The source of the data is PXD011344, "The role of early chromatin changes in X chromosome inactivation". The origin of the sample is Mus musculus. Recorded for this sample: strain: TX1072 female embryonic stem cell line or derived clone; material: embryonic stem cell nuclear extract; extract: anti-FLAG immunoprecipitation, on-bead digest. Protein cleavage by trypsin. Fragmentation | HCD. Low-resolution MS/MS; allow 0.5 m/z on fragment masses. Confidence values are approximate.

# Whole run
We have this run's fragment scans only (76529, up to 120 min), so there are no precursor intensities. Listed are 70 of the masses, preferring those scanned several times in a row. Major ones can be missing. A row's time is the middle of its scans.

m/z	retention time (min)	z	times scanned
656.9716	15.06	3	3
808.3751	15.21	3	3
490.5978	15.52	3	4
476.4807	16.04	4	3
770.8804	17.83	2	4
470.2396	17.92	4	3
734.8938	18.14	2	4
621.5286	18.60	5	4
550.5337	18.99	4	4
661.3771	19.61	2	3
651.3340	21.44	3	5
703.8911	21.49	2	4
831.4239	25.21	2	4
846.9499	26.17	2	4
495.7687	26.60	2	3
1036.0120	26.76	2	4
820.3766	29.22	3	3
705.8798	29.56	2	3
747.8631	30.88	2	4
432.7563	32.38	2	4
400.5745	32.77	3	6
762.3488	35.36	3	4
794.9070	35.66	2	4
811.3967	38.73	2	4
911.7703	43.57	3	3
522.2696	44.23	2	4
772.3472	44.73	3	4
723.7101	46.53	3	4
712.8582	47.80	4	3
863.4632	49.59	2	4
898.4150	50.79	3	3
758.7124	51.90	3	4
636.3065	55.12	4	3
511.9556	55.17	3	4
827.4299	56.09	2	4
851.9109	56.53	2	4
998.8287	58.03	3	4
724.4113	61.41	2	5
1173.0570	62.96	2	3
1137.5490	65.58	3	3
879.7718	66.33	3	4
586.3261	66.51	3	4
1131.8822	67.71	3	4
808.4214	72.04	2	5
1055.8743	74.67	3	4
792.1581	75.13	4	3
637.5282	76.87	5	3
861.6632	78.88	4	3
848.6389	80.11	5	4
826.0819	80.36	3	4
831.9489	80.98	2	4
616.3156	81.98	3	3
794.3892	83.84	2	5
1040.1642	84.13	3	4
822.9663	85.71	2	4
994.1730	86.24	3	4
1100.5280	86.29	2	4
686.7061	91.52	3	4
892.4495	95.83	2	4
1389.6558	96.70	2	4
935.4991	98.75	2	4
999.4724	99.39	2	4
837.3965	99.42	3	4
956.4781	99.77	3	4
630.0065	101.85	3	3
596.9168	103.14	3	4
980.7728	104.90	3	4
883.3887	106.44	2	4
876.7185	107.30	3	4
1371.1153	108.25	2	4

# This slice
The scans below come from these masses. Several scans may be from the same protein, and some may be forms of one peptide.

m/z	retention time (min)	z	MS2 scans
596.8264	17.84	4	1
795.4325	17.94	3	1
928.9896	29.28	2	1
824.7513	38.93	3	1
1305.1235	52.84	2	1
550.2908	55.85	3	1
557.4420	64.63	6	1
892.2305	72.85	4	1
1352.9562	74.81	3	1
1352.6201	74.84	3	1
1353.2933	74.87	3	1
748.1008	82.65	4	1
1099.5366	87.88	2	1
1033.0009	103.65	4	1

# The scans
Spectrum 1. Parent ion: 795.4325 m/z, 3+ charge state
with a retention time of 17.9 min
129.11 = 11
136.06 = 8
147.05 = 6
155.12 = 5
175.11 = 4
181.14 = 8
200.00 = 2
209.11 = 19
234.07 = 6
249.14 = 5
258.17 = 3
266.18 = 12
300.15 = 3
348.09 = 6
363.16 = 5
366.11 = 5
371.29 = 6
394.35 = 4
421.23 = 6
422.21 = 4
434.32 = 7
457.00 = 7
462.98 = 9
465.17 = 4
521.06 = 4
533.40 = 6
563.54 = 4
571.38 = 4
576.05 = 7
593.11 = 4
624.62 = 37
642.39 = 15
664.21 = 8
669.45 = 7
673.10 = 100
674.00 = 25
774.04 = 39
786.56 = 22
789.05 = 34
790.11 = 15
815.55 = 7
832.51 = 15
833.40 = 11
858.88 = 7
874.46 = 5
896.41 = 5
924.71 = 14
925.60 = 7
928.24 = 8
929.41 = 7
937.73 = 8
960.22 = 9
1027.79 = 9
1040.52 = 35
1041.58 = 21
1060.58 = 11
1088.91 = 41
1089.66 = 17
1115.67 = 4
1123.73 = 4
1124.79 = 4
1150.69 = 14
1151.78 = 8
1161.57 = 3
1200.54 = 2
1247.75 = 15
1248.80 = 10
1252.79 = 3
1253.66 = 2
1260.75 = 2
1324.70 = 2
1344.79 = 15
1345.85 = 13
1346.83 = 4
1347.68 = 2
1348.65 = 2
Assignment: HAPPPAAVNGQPPPEPSAPAKVVR
Conf.: 99%
Alternative assignments: none found
Source protein: La-related protein 1 (Larp1, Q6ZQ58)
Peak annotations: [(175.11, "y1"), (181.14, "a2"), (209.11, "b2"), (462.98, "y9(2+)"), (571.38, "b6"), (624.62, "y12(2+)"), (642.39, "b7"), (669.45, "y6"), (673.10, "y13(2+)"), (924.71, "y9"), (925.60, "y9 M+1"), (1040.52, "b11"), (1041.58, "b11 M+1"), (1088.91, "y22(2+)"), (1150.69, "y11"), (1151.78, "y11 M+1"), (1247.75, "y12"), (1248.80, "y12 M+1"), (1344.79, "y13"), (1345.85, "y13 M+1")]

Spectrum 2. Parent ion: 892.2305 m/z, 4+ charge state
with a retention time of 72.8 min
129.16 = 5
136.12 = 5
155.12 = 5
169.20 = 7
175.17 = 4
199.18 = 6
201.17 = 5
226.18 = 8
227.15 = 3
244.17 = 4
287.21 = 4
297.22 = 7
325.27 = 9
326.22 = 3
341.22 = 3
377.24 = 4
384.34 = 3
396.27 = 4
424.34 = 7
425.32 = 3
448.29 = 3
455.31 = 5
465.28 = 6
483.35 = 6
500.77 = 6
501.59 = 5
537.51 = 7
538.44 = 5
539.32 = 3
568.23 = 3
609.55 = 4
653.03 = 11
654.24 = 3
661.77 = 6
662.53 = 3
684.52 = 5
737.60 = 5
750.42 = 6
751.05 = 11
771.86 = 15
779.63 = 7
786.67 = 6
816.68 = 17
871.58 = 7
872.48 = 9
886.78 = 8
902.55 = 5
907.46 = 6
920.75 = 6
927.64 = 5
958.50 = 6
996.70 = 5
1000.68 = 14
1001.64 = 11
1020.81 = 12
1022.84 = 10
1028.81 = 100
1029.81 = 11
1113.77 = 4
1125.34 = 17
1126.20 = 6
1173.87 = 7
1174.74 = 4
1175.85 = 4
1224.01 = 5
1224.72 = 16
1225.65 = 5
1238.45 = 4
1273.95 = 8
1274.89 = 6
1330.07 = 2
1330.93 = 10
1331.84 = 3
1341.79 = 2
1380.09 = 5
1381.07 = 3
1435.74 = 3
Assignment: ASAGPVPGAVVIAEGLHPSLPSPTGNSTPLGTSKEIR isolated at M+1
Conf.: 60%
Alternative assignments: ASAGPVPGAVVIAEGLHPSLPSPTGN(deam)STPLGTSKEIR, probability 15%
The 1 Da shift has two readings: isotope or deamidation.
Source protein: TBC1 domain family member 10B (Tbc1d10b, Q8BHL3), if the peptide is right
Peak annotations for the first candidate: [(175.17, "y1"), (287.21, "b4"), (384.34, "b5"), (465.28, "b6-H2O"), (483.35, "b6"), (1000.68, "y9"), (1001.64, "y9 M+1"), (1173.87, "y23(2+)"), (1341.79, "y13-H2O")]

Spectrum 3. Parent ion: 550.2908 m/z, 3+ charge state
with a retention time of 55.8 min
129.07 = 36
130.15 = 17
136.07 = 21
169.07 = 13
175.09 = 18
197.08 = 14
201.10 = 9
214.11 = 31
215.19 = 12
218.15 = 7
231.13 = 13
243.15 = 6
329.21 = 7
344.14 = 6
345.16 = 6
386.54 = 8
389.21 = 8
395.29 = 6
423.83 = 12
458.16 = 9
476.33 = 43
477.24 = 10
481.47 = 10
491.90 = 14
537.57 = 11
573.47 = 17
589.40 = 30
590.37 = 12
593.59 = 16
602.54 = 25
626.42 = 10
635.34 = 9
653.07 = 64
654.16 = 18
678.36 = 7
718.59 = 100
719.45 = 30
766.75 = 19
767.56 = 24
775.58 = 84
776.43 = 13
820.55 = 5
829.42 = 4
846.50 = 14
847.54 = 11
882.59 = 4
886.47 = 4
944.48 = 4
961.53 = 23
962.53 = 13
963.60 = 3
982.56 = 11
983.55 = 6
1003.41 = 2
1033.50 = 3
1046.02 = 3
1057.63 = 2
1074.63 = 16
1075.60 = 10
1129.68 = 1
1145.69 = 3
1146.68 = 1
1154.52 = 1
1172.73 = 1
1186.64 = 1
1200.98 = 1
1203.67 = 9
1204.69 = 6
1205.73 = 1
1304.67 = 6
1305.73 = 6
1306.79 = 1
Assignment: VNMTELDKEISTLR
Conf.: 99%
Alternative assignments: none found
Source protein: Disheveled-associated activator of morphogenesis 1 (Daam1, Q8BPM0)
Peak annotations: [(175.09, "y1"), (197.08, "b2-NH3"), (214.11, "b2"), (389.21, "y3"), (423.83, "y7(2+)"), (476.33, "y4"), (477.24, "y4 M+1"), (481.47, "y8(2+)"), (589.40, "y5"), (590.37, "y5 M+1"), (602.54, "y10(2+)"), (653.07, "y11(2+)"), (718.59, "y12(2+)"), (775.58, "y13(2+)"), (829.42, "y7-NH3"), (846.50, "y7"), (944.48, "y8-NH3"), (961.53, "y8"), (962.53, "y8 M+1"), (1057.63, "y9-NH3"), (1074.63, "y9"), (1075.60, "y9 M+1"), (1203.67, "y10"), (1204.69, "y10 M+1"), (1304.67, "y11"), (1305.73, "y11 M+1")]

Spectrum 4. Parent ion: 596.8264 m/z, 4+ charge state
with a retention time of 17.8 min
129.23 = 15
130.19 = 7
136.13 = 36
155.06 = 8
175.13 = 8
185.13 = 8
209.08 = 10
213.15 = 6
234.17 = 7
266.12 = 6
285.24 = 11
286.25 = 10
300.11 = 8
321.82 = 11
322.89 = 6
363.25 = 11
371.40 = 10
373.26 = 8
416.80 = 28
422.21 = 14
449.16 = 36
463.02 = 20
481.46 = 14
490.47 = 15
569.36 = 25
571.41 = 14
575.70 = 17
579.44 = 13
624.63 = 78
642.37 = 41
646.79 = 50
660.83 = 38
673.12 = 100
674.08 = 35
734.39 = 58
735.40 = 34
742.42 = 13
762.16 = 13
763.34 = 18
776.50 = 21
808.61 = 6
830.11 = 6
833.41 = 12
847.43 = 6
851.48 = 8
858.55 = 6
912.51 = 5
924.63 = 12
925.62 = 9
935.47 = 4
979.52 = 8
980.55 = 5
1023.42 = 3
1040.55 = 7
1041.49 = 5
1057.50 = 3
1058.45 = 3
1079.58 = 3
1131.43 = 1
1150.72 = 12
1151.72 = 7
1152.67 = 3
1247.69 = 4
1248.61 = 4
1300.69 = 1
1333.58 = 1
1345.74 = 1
Same neutral mass as scan 1, in a different charge state and at about the same time. Recurring here: that scan's b11, y1, y9, y9(2+), y11, y12, y12(2+) and y13(2+).
Assignment: HAPPPAAVNGQPPPEPSAPAKVVR
Conf.: 99%
Alternative assignments: none found
Source protein: La-related protein 1 (Larp1, Q6ZQ58)
Peak annotations: [(175.13, "y1"), (209.08, "b2"), (321.82, "b7(2+)"), (371.40, "b8(2+)"), (373.26, "y3"), (416.80, "y12(3+)"), (449.16, "y13(3+)"), (463.02, "y9(2+)"), (569.36, "b12(2+)"), (571.41, "b6"), (624.63, "y12(2+)"), (642.37, "b7"), (673.12, "y13(2+)"), (858.55, "b18(2+)"), (912.51, "b10"), (924.63, "y9"), (925.62, "y9 M+1"), (1023.42, "b11-NH3"), (1040.55, "b11"), (1041.49, "b11 M+1"), (1079.58, "y22-H2O(2+)"), (1150.72, "y11"), (1151.72, "y11 M+1"), (1247.69, "y12")]

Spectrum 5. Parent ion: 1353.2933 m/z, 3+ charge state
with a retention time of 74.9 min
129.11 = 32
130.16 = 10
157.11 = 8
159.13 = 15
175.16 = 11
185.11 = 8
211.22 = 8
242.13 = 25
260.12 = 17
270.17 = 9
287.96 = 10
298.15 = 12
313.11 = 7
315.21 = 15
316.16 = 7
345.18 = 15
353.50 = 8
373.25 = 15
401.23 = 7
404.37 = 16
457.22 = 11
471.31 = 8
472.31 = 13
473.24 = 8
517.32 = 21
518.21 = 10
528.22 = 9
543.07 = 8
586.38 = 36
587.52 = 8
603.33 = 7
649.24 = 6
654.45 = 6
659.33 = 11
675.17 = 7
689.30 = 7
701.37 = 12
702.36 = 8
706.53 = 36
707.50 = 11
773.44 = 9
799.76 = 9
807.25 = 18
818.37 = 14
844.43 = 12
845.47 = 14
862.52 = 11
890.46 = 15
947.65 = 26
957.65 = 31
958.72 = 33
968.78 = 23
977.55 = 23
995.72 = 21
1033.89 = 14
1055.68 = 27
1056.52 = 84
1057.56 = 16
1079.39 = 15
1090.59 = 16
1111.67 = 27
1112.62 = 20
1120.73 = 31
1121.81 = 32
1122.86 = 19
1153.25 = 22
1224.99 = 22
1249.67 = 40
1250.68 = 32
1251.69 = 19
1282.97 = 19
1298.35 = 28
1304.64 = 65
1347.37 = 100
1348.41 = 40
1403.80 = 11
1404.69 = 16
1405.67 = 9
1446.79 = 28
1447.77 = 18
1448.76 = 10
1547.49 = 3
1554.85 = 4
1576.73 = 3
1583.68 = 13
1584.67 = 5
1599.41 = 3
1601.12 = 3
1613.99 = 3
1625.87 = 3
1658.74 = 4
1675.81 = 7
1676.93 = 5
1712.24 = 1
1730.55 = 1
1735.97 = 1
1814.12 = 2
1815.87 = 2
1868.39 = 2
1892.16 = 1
Assignment: RFEIINAIYEPTEEECEWKPDEEDEVSEELKEK isolated at M+2
Conf.: 99%
Alternative assignments: none found
Source protein: Nucleosome assembly protein 1-like 1 (Nap1l1, P28656)
Peak annotations: [(129.11, "a1 or y1-H2O"), (159.13, "immonium W"), (404.37, "y3"), (517.32, "y4"), (528.22, "b4-H2O"), (603.33, "y10(2+)"), (659.33, "b5"), (773.44, "b6"), (844.43, "b7 or y7-H2O"), (845.47, "y7-NH3"), (862.52, "y7"), (957.65, "b8"), (995.72, "y16(2+)"), (1033.89, "b17(2+) or y25(3+)"), (1090.59, "y9"), (1111.67, "y18(2+)"), (1120.73, "b9"), (1249.67, "b10"), (1250.68, "b10 M+1"), (1446.79, "y12-NH3"), (1576.73, "b13"), (1658.74, "y14-NH3"), (1675.81, "y14"), (1676.93, "y14 M+1")]

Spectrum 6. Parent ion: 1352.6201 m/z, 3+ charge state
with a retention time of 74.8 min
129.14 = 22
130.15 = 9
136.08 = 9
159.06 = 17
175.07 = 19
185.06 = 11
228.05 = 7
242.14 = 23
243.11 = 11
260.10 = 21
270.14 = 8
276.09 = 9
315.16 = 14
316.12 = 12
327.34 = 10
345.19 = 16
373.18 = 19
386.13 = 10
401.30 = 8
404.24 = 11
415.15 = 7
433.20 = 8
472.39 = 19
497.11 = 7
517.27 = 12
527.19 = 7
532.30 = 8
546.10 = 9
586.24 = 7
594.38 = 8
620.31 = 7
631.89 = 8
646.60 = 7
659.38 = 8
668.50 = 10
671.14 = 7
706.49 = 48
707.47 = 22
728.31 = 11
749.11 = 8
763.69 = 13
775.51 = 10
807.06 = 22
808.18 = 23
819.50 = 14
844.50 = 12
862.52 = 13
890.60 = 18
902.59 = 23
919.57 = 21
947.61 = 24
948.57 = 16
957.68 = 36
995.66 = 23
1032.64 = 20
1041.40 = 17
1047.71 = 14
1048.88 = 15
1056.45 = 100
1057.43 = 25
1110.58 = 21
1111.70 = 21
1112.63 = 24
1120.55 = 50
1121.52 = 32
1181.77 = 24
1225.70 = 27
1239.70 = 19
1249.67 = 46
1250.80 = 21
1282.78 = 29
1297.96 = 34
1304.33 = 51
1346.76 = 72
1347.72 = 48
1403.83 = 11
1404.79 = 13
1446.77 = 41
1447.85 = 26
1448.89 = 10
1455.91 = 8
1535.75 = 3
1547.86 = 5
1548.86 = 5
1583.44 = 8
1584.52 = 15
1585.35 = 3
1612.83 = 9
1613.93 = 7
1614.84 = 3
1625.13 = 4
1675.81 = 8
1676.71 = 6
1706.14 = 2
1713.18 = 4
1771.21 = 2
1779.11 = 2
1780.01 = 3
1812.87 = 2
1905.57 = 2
Assignment: RFEIINAIYEPTEEECEWKPDEEDEVSEELKEK
Conf.: 99%
Alternative assignments: none found
Source protein: Nucleosome assembly protein 1-like 1 (Nap1l1, P28656)
Peak annotations: [(129.14, "a1 or y1-H2O"), (136.08, "immonium Y"), (159.06, "immonium W"), (276.09, "y2"), (404.24, "y3"), (415.15, "b3-H2O"), (433.20, "b3"), (517.27, "y4"), (546.10, "y9(2+) or b4"), (646.60, "y5"), (659.38, "b5"), (775.51, "y6"), (844.50, "b7 or y7-H2O"), (862.52, "y7"), (957.68, "b8"), (995.66, "y16(2+)"), (1032.64, "b25(3+)"), (1120.55, "b9"), (1121.52, "b9 M+1"), (1239.70, "b20(2+)"), (1249.67, "b10"), (1250.80, "b10 M+1"), (1304.33, "b32(3+)"), (1446.77, "y12-NH3"), (1675.81, "y14"), (1676.71, "y14 M+1")]

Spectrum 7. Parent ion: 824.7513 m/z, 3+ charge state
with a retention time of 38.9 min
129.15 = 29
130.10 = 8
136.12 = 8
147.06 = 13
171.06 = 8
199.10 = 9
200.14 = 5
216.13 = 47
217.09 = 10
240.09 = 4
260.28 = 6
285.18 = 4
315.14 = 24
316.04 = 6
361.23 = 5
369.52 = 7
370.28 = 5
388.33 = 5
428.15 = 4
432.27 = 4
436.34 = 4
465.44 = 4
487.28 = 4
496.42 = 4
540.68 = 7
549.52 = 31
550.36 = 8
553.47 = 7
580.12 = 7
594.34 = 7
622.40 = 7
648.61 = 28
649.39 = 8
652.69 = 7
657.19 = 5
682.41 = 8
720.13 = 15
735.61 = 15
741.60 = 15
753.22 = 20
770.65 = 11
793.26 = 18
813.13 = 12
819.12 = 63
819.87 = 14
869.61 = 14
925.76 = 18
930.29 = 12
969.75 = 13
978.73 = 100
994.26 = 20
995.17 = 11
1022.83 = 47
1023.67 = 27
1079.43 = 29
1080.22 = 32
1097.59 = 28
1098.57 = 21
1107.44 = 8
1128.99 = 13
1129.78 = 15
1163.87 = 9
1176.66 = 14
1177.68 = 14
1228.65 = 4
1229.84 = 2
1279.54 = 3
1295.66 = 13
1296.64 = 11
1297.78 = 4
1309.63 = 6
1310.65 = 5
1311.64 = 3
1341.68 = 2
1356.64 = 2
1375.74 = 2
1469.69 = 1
Assignment: TNVLGHLQQGGAPTPFDRN(deam)YGTK
Conf.: 75%
Alternative assignments: none found
Source protein: ATP-dependent 6-phosphofructokinase, liver type (Pfkl, P12382), if the peptide is right
Peak annotations: [(129.15, "y1-H2O"), (136.12, "immonium Y"), (147.06, "y1"), (199.10, "b2-NH3"), (216.13, "b2"), (315.14, "b3"), (432.27, "b8(2+)"), (496.42, "b9(2+)"), (553.47, "b11(2+)"), (594.34, "a6"), (622.40, "b6"), (682.41, "y19(3+)"), (720.13, "y20(3+)"), (741.60, "y14(2+)"), (753.22, "y21(3+)"), (819.12, "parent-H2O(3+)"), (869.61, "y16(2+)"), (994.26, "b19-H2O(2+) or y18(2+)"), (1022.83, "y19(2+)"), (1079.43, "y20(2+)"), (1098.57, "y9"), (1128.99, "y21(2+)"), (1163.87, "b22(2+)"), (1176.66, "b12")]

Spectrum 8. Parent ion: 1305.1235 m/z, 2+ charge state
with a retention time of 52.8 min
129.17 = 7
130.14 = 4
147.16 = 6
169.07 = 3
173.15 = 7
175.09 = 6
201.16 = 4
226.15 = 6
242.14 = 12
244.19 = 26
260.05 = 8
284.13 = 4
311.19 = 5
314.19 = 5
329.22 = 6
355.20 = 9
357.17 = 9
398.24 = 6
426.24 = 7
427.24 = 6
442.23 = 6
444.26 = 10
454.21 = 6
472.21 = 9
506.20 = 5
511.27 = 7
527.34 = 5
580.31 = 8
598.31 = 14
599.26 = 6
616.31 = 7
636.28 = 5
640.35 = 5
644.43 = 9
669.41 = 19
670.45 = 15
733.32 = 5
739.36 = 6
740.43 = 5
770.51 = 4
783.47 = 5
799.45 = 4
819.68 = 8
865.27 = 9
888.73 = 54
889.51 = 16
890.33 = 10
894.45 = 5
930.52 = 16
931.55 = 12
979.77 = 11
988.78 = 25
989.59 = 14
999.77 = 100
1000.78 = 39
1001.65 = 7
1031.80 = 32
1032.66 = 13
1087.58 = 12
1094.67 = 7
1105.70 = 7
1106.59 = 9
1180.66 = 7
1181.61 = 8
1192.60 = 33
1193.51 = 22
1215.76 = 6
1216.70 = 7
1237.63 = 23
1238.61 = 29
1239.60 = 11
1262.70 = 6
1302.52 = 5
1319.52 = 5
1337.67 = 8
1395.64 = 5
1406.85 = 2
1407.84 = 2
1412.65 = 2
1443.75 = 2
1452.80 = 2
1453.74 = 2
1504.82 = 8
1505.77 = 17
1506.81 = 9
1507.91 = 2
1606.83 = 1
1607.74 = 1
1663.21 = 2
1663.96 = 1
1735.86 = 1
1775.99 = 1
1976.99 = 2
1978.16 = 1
Assignment: TASISSSPSEGTPAVGSYGCTPQSLPK
Conf.: 99%
Alternative assignments: none found
Source protein: La-related protein 1 (Larp1, Q6ZQ58)
Peak annotations: [(129.17, "y1-H2O"), (147.16, "y1"), (173.15, "b2"), (226.15, "y2-H2O"), (242.14, "b3-H2O"), (244.19, "y2"), (260.05, "b3"), (355.20, "b4-H2O"), (357.17, "y3"), (426.24, "y4-H2O"), (442.23, "b5-H2O"), (444.26, "y4"), (616.31, "b7-H2O"), (669.41, "y6"), (770.51, "y7"), (930.52, "y9"), (979.77, "y20-H2O(2+)"), (988.78, "y20(2+)"), (1031.80, "y21(2+)"), (1087.58, "b12-H2O"), (1105.70, "b12"), (1180.66, "y11"), (1237.63, "y12"), (1407.84, "y14"), (1412.65, "b16-NH3"), (1504.82, "y15")]

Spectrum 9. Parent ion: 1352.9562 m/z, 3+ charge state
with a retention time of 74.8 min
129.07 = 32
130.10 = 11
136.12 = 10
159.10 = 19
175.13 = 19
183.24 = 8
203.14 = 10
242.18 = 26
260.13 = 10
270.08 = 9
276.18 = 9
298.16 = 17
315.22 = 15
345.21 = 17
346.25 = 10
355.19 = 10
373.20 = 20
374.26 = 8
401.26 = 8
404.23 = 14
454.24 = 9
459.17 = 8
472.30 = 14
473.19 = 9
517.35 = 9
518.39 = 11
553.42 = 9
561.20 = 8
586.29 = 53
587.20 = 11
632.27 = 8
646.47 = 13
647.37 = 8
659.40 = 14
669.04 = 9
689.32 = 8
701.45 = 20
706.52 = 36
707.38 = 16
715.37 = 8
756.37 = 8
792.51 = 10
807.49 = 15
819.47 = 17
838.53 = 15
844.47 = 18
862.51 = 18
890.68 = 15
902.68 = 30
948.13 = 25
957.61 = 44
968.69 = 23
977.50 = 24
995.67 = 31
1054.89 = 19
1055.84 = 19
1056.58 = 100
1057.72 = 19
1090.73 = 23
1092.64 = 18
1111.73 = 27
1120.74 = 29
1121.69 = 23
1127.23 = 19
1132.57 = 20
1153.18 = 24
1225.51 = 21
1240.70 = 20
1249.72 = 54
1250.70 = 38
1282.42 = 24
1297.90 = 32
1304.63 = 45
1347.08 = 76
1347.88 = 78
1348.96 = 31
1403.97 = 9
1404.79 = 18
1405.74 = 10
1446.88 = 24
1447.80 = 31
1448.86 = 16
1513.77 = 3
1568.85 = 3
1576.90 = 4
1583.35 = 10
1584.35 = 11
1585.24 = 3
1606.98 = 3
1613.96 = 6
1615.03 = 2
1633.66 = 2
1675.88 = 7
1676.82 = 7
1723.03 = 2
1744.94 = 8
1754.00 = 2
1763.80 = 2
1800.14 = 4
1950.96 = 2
Assignment: RFEIINAIYEPTEEECEWKPDEEDEVSEELKEK isolated at M+1
Conf.: 80%
Alternative assignments: none found
Source protein: Nucleosome assembly protein 1-like 1 (Nap1l1, P28656), if the peptide is right
Peak annotations: [(129.07, "a1 or y1-H2O"), (136.12, "immonium Y"), (159.10, "immonium W"), (276.18, "y2"), (404.23, "y3"), (517.35, "y4"), (518.39, "a4"), (561.20, "b9(2+)"), (646.47, "y5"), (659.40, "b5"), (756.37, "b6-NH3"), (838.53, "y14(2+)"), (844.47, "b7"), (862.51, "y7"), (957.61, "b8"), (995.67, "y16(2+)"), (1090.73, "y9"), (1092.64, "a9"), (1111.73, "y18(2+)"), (1120.74, "b9"), (1121.69, "b9 M+1"), (1127.23, "b18(2+)"), (1240.70, "y20(2+)"), (1249.72, "b10"), (1250.70, "b10 M+1"), (1403.97, "y23(2+)"), (1447.80, "b12"), (1448.86, "b12 M+1"), (1576.90, "b13"), (1606.98, "y26(2+)"), (1675.88, "y14"), (1676.82, "y14 M+1")]

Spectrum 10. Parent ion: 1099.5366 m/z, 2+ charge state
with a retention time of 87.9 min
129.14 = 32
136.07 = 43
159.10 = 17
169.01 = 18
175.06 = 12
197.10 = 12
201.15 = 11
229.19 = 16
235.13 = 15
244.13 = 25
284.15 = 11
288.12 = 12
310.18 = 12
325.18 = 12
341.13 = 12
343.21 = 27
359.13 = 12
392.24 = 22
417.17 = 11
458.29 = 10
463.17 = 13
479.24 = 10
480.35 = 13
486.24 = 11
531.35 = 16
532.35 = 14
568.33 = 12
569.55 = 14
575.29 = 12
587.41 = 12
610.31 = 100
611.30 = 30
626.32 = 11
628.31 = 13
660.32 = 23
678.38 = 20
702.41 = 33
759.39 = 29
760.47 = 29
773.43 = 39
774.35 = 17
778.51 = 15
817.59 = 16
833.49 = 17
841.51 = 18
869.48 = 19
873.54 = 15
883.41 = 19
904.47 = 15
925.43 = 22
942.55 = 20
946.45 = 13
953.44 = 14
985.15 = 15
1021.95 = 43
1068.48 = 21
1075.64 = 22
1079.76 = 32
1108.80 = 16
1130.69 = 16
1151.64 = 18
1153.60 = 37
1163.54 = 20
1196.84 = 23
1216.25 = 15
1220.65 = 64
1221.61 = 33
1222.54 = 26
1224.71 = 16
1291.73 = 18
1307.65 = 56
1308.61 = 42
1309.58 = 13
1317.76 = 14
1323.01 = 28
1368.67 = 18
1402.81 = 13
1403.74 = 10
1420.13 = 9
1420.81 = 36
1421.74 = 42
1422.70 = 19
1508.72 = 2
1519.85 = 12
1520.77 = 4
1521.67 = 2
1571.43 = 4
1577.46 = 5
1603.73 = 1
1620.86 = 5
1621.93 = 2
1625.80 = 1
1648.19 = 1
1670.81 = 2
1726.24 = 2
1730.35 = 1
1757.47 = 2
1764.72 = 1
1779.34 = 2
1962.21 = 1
Assignment: KAKESSEESGEFDDLVSALR isolated at M+1
Conf.: 75%
Alternative assignments: none found
Source protein: Disheveled-associated activator of morphogenesis 1 (Daam1, Q8BPM0), if the peptide is right
Peak annotations: [(175.06, "y1"), (288.12, "y2"), (310.18, "b3-H2O"), (341.13, "y3-H2O"), (359.13, "y3"), (760.47, "b7"), (773.43, "y7"), (774.35, "y7 M+1"), (1221.61, "y11"), (1222.54, "y11 M+1"), (1308.61, "y12")]

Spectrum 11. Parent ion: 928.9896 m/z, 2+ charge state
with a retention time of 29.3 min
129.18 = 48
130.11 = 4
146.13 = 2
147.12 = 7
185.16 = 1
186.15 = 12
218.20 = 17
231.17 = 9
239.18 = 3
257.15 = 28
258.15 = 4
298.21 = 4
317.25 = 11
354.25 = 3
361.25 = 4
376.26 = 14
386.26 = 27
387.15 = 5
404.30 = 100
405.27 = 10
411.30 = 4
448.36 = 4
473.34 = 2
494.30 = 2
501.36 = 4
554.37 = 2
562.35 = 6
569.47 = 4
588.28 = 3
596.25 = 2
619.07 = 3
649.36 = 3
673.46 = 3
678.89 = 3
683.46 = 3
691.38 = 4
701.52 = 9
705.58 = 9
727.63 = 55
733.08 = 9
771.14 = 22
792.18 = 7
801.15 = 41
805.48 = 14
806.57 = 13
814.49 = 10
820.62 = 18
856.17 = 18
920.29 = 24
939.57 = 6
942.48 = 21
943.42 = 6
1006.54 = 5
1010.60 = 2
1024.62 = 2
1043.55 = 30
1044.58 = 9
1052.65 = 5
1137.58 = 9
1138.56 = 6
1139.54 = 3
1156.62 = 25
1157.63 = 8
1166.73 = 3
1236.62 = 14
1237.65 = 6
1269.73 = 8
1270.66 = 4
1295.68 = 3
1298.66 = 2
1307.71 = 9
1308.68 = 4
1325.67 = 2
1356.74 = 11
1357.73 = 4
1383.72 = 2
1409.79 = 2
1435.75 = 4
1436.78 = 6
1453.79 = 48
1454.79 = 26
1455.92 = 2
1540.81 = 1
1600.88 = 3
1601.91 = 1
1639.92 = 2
Assignment: AGKFPSLLTHNENMVAK
Conf.: 99%
Alternative assignments: none found
Source protein: Large ribosomal subunit protein uL1 (Rpl10a, P53026)
Peak annotations: [(129.18, "b2 or y1-H2O"), (147.12, "y1"), (218.20, "y2"), (239.18, "b3-H2O"), (257.15, "b3"), (317.25, "y3"), (376.26, "a4"), (386.26, "b4-H2O"), (404.30, "b4"), (405.27, "b4 M+1"), (448.36, "y4"), (473.34, "a5"), (501.36, "b5"), (562.35, "y5"), (588.28, "b6"), (678.89, "y12(2+)"), (683.46, "b7-H2O"), (691.38, "y6"), (701.52, "b7"), (705.58, "b13(2+)"), (727.63, "y13(2+)"), (771.14, "b14(2+)"), (801.15, "y14(2+)"), (805.48, "y7"), (814.49, "b8"), (820.62, "b15(2+)"), (856.17, "b16(2+) or y15-H2O(2+)"), (920.29, "parent-H2O(2+)"), (942.48, "y8"), (943.42, "y8 M+1"), (1024.62, "a10"), (1043.55, "y9"), (1044.58, "y9 M+1"), (1052.65, "b10"), (1156.62, "y10"), (1157.63, "y10 M+1"), (1166.73, "b11"), (1269.73, "y11"), (1270.66, "y11 M+1"), (1295.68, "b12"), (1356.74, "y12"), (1357.73, "y12 M+1"), (1409.79, "b13"), (1435.75, "y13-H2O"), (1436.78, "y13-NH3"), (1453.79, "y13"), (1454.79, "y13 M+1"), (1540.81, "b14"), (1600.88, "y14"), (1601.91, "y14 M+1"), (1639.92, "b15")]

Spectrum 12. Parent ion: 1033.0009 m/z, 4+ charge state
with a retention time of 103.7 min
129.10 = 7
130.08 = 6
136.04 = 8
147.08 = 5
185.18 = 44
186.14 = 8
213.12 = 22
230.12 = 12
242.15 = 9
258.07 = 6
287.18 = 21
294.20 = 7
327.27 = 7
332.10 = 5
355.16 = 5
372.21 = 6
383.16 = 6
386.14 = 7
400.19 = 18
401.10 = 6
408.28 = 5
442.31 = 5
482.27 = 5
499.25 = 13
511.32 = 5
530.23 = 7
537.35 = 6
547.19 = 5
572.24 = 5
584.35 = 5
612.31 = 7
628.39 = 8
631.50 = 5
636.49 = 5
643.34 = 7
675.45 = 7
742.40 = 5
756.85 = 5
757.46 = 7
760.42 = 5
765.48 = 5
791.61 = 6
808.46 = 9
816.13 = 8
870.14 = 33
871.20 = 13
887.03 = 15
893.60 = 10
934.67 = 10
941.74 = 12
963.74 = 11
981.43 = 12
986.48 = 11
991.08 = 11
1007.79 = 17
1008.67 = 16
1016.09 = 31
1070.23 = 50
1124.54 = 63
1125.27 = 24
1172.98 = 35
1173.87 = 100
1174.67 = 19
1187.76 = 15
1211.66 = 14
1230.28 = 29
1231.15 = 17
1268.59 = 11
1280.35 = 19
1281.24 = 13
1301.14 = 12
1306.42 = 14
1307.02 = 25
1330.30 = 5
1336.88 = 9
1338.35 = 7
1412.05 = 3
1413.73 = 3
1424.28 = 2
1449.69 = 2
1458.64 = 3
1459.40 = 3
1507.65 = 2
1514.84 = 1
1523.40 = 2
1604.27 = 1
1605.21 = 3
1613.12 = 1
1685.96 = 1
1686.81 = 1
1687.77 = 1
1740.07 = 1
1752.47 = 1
Assignment: VINDGLFYYEQDLWTEKFEPEYSQIKQEVENFK
Conf.: 99%
Alternative assignments: none found
Source protein: La-related protein 1 (Larp1, Q6ZQ58)
Peak annotations: [(129.10, "y1-H2O"), (136.04, "immonium Y"), (147.08, "y1"), (185.18, "a2"), (213.12, "b2"), (294.20, "y2"), (327.27, "b3"), (383.16, "y6(2+)"), (408.28, "y3"), (442.31, "b4"), (482.27, "b5-NH3"), (499.25, "b5"), (511.32, "y8(2+)"), (537.35, "y4"), (584.35, "a6"), (612.31, "b6"), (636.49, "y5"), (675.45, "y11(2+)"), (742.40, "b7-NH3"), (756.85, "y12(2+)"), (765.48, "y6"), (870.14, "y14(2+)"), (893.60, "y7"), (934.67, "y15(2+)"), (1007.79, "y16(2+)"), (1070.23, "y25(3+)"), (1124.54, "y26(3+)"), (1230.28, "y29(3+)"), (1268.59, "y30(3+)"), (1280.35, "y20(2+)"), (1306.42, "y31(3+)"), (1336.88, "y21(2+)")]

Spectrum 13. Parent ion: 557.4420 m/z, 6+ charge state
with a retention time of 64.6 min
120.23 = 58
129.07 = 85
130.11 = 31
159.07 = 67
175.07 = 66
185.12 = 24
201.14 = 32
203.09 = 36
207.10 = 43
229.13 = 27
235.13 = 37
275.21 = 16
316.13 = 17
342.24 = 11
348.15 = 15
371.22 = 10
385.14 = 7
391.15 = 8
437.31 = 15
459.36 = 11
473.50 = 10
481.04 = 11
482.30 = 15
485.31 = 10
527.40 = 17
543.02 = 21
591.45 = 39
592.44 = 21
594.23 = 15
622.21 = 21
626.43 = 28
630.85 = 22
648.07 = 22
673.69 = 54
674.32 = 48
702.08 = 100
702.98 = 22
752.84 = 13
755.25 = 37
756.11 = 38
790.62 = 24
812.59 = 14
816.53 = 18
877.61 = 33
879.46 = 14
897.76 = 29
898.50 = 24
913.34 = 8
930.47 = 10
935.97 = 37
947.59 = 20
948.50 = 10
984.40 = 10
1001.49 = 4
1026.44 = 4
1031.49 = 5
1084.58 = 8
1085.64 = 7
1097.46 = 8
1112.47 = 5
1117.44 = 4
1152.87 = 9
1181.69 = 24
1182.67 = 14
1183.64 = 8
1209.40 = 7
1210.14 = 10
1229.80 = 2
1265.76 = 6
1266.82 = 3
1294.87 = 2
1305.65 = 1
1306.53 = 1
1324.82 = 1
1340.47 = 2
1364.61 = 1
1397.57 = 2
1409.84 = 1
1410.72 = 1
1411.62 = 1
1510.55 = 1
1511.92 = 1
Assignment: FSVCVLGDQQHCDEAKAVDIPHMDIEALKK
Conf.: 90%
Alternative assignments: none found
Source protein: a variant or close relative of Large ribosomal subunit protein uL1 (Rpl10a, P53026)
Peak annotations: [(120.23, "immonium F"), (129.07, "y1-H2O"), (207.10, "a2"), (235.13, "b2"), (275.21, "y2"), (316.13, "b3-H2O"), (371.22, "y3-NH3"), (437.31, "b4"), (459.36, "y4"), (543.02, "y9(2+)"), (591.45, "y10(2+)"), (648.07, "y11(2+)"), (752.84, "b21(3+)"), (755.25, "y20(3+) or y13(2+)"), (790.62, "y14(2+)"), (816.53, "y7"), (930.47, "y8-NH3"), (947.59, "y8"), (948.50, "y8 M+1"), (1084.58, "y9"), (1085.64, "y9 M+1"), (1181.69, "y10"), (1182.67, "y10 M+1"), (1294.87, "y11"), (1409.84, "y12"), (1410.72, "y12 M+1")]

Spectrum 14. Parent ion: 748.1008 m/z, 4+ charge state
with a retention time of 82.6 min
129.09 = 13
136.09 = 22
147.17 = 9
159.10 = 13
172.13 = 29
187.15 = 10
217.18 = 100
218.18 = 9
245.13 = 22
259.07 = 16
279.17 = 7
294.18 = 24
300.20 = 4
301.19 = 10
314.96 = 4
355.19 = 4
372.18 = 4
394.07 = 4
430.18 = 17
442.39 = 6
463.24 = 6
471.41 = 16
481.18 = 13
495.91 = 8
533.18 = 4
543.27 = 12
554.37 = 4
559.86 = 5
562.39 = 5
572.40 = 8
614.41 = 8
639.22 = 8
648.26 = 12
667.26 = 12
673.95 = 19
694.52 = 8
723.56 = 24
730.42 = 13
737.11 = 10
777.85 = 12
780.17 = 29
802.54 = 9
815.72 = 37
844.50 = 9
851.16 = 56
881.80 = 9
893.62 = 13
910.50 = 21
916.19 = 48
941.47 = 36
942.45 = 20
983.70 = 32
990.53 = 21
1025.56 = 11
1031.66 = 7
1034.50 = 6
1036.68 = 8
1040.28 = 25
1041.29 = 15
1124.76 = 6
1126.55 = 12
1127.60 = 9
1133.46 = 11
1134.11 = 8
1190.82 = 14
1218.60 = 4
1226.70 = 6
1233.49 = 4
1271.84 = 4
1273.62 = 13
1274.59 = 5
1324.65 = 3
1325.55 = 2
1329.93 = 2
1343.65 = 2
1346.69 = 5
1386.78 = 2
Assignment: MLSDYDWINAEKHLFGQPNSAYDFK
Conf.: 99%
Alternative assignments: none found
Source protein: Structural maintenance of chromosomes protein 2 (Smc2, Q8CG48)
Peak annotations: [(129.09, "y1-H2O"), (136.09, "immonium Y"), (147.17, "y1"), (159.10, "immonium W"), (217.18, "a2"), (245.13, "b2"), (294.18, "y2"), (471.41, "y8(2+)"), (554.37, "y4-H2O"), (572.40, "y4"), (730.42, "y6"), (802.54, "b13(2+)"), (844.50, "y7"), (916.19, "y23(3+)"), (941.47, "y8"), (942.45, "y8 M+1"), (983.70, "y17(2+)"), (1040.28, "y18(2+)"), (1126.55, "y10"), (1127.60, "y10 M+1"), (1133.46, "y19(2+)"), (1190.82, "y20(2+)"), (1273.62, "y11"), (1274.59, "y11 M+1"), (1329.93, "y22(2+)"), (1386.78, "y12")]

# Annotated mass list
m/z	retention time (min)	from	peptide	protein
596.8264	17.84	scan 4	HAPPPAAVNGQPPPEPSAPAKVVR	Larp1
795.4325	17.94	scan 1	HAPPPAAVNGQPPPEPSAPAKVVR	Larp1
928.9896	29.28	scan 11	AGKFPSLLTHNENMVAK	Rpl10a
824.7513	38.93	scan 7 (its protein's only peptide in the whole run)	TNVLGHLQQGGAPTPFDRN(deam)YGTK (uncertain)	Pfkl, if the peptide is right (rests on one peptide)
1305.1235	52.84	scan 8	TASISSSPSEGTPAVGSYGCTPQSLPK	Larp1
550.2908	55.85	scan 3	VNMTELDKEISTLR	Daam1
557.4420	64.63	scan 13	FSVCVLGDQQHCDEAKAVDIPHMDIEALKK	a variant or close relative of Rpl10a
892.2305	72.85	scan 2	ASAGPVPGAVVIAEGLHPSLPSPTGNSTPLGTSKEIR isolated at M+1 (uncertain)	Tbc1d10b, if the peptide is right
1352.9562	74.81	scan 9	RFEIINAIYEPTEEECEWKPDEEDEVSEELKEK isolated at M+1 (uncertain)	Nap1l1, if the peptide is right
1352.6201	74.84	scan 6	RFEIINAIYEPTEEECEWKPDEEDEVSEELKEK	Nap1l1
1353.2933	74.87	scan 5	RFEIINAIYEPTEEECEWKPDEEDEVSEELKEK isolated at M+2	Nap1l1
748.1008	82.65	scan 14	MLSDYDWINAEKHLFGQPNSAYDFK	Smc2
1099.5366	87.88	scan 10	KAKESSEESGEFDDLVSALR isolated at M+1 (uncertain)	Daam1, if the peptide is right
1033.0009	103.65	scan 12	VINDGLFYYEQDLWTEKFEPEYSQIKQEVENFK	Larp1

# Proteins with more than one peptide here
- Scans 1, 4, 8 and 12: 3 peptides of La-related protein 1 (Larp1, Q6ZQ58). These scans cover residues 105-128, 655-687 and 822-848 of its 1072 residues.
- Scans 11 and 13: 2 peptides of Large ribosomal subunit protein uL1 (Rpl10a, P53026) or of its close relatives.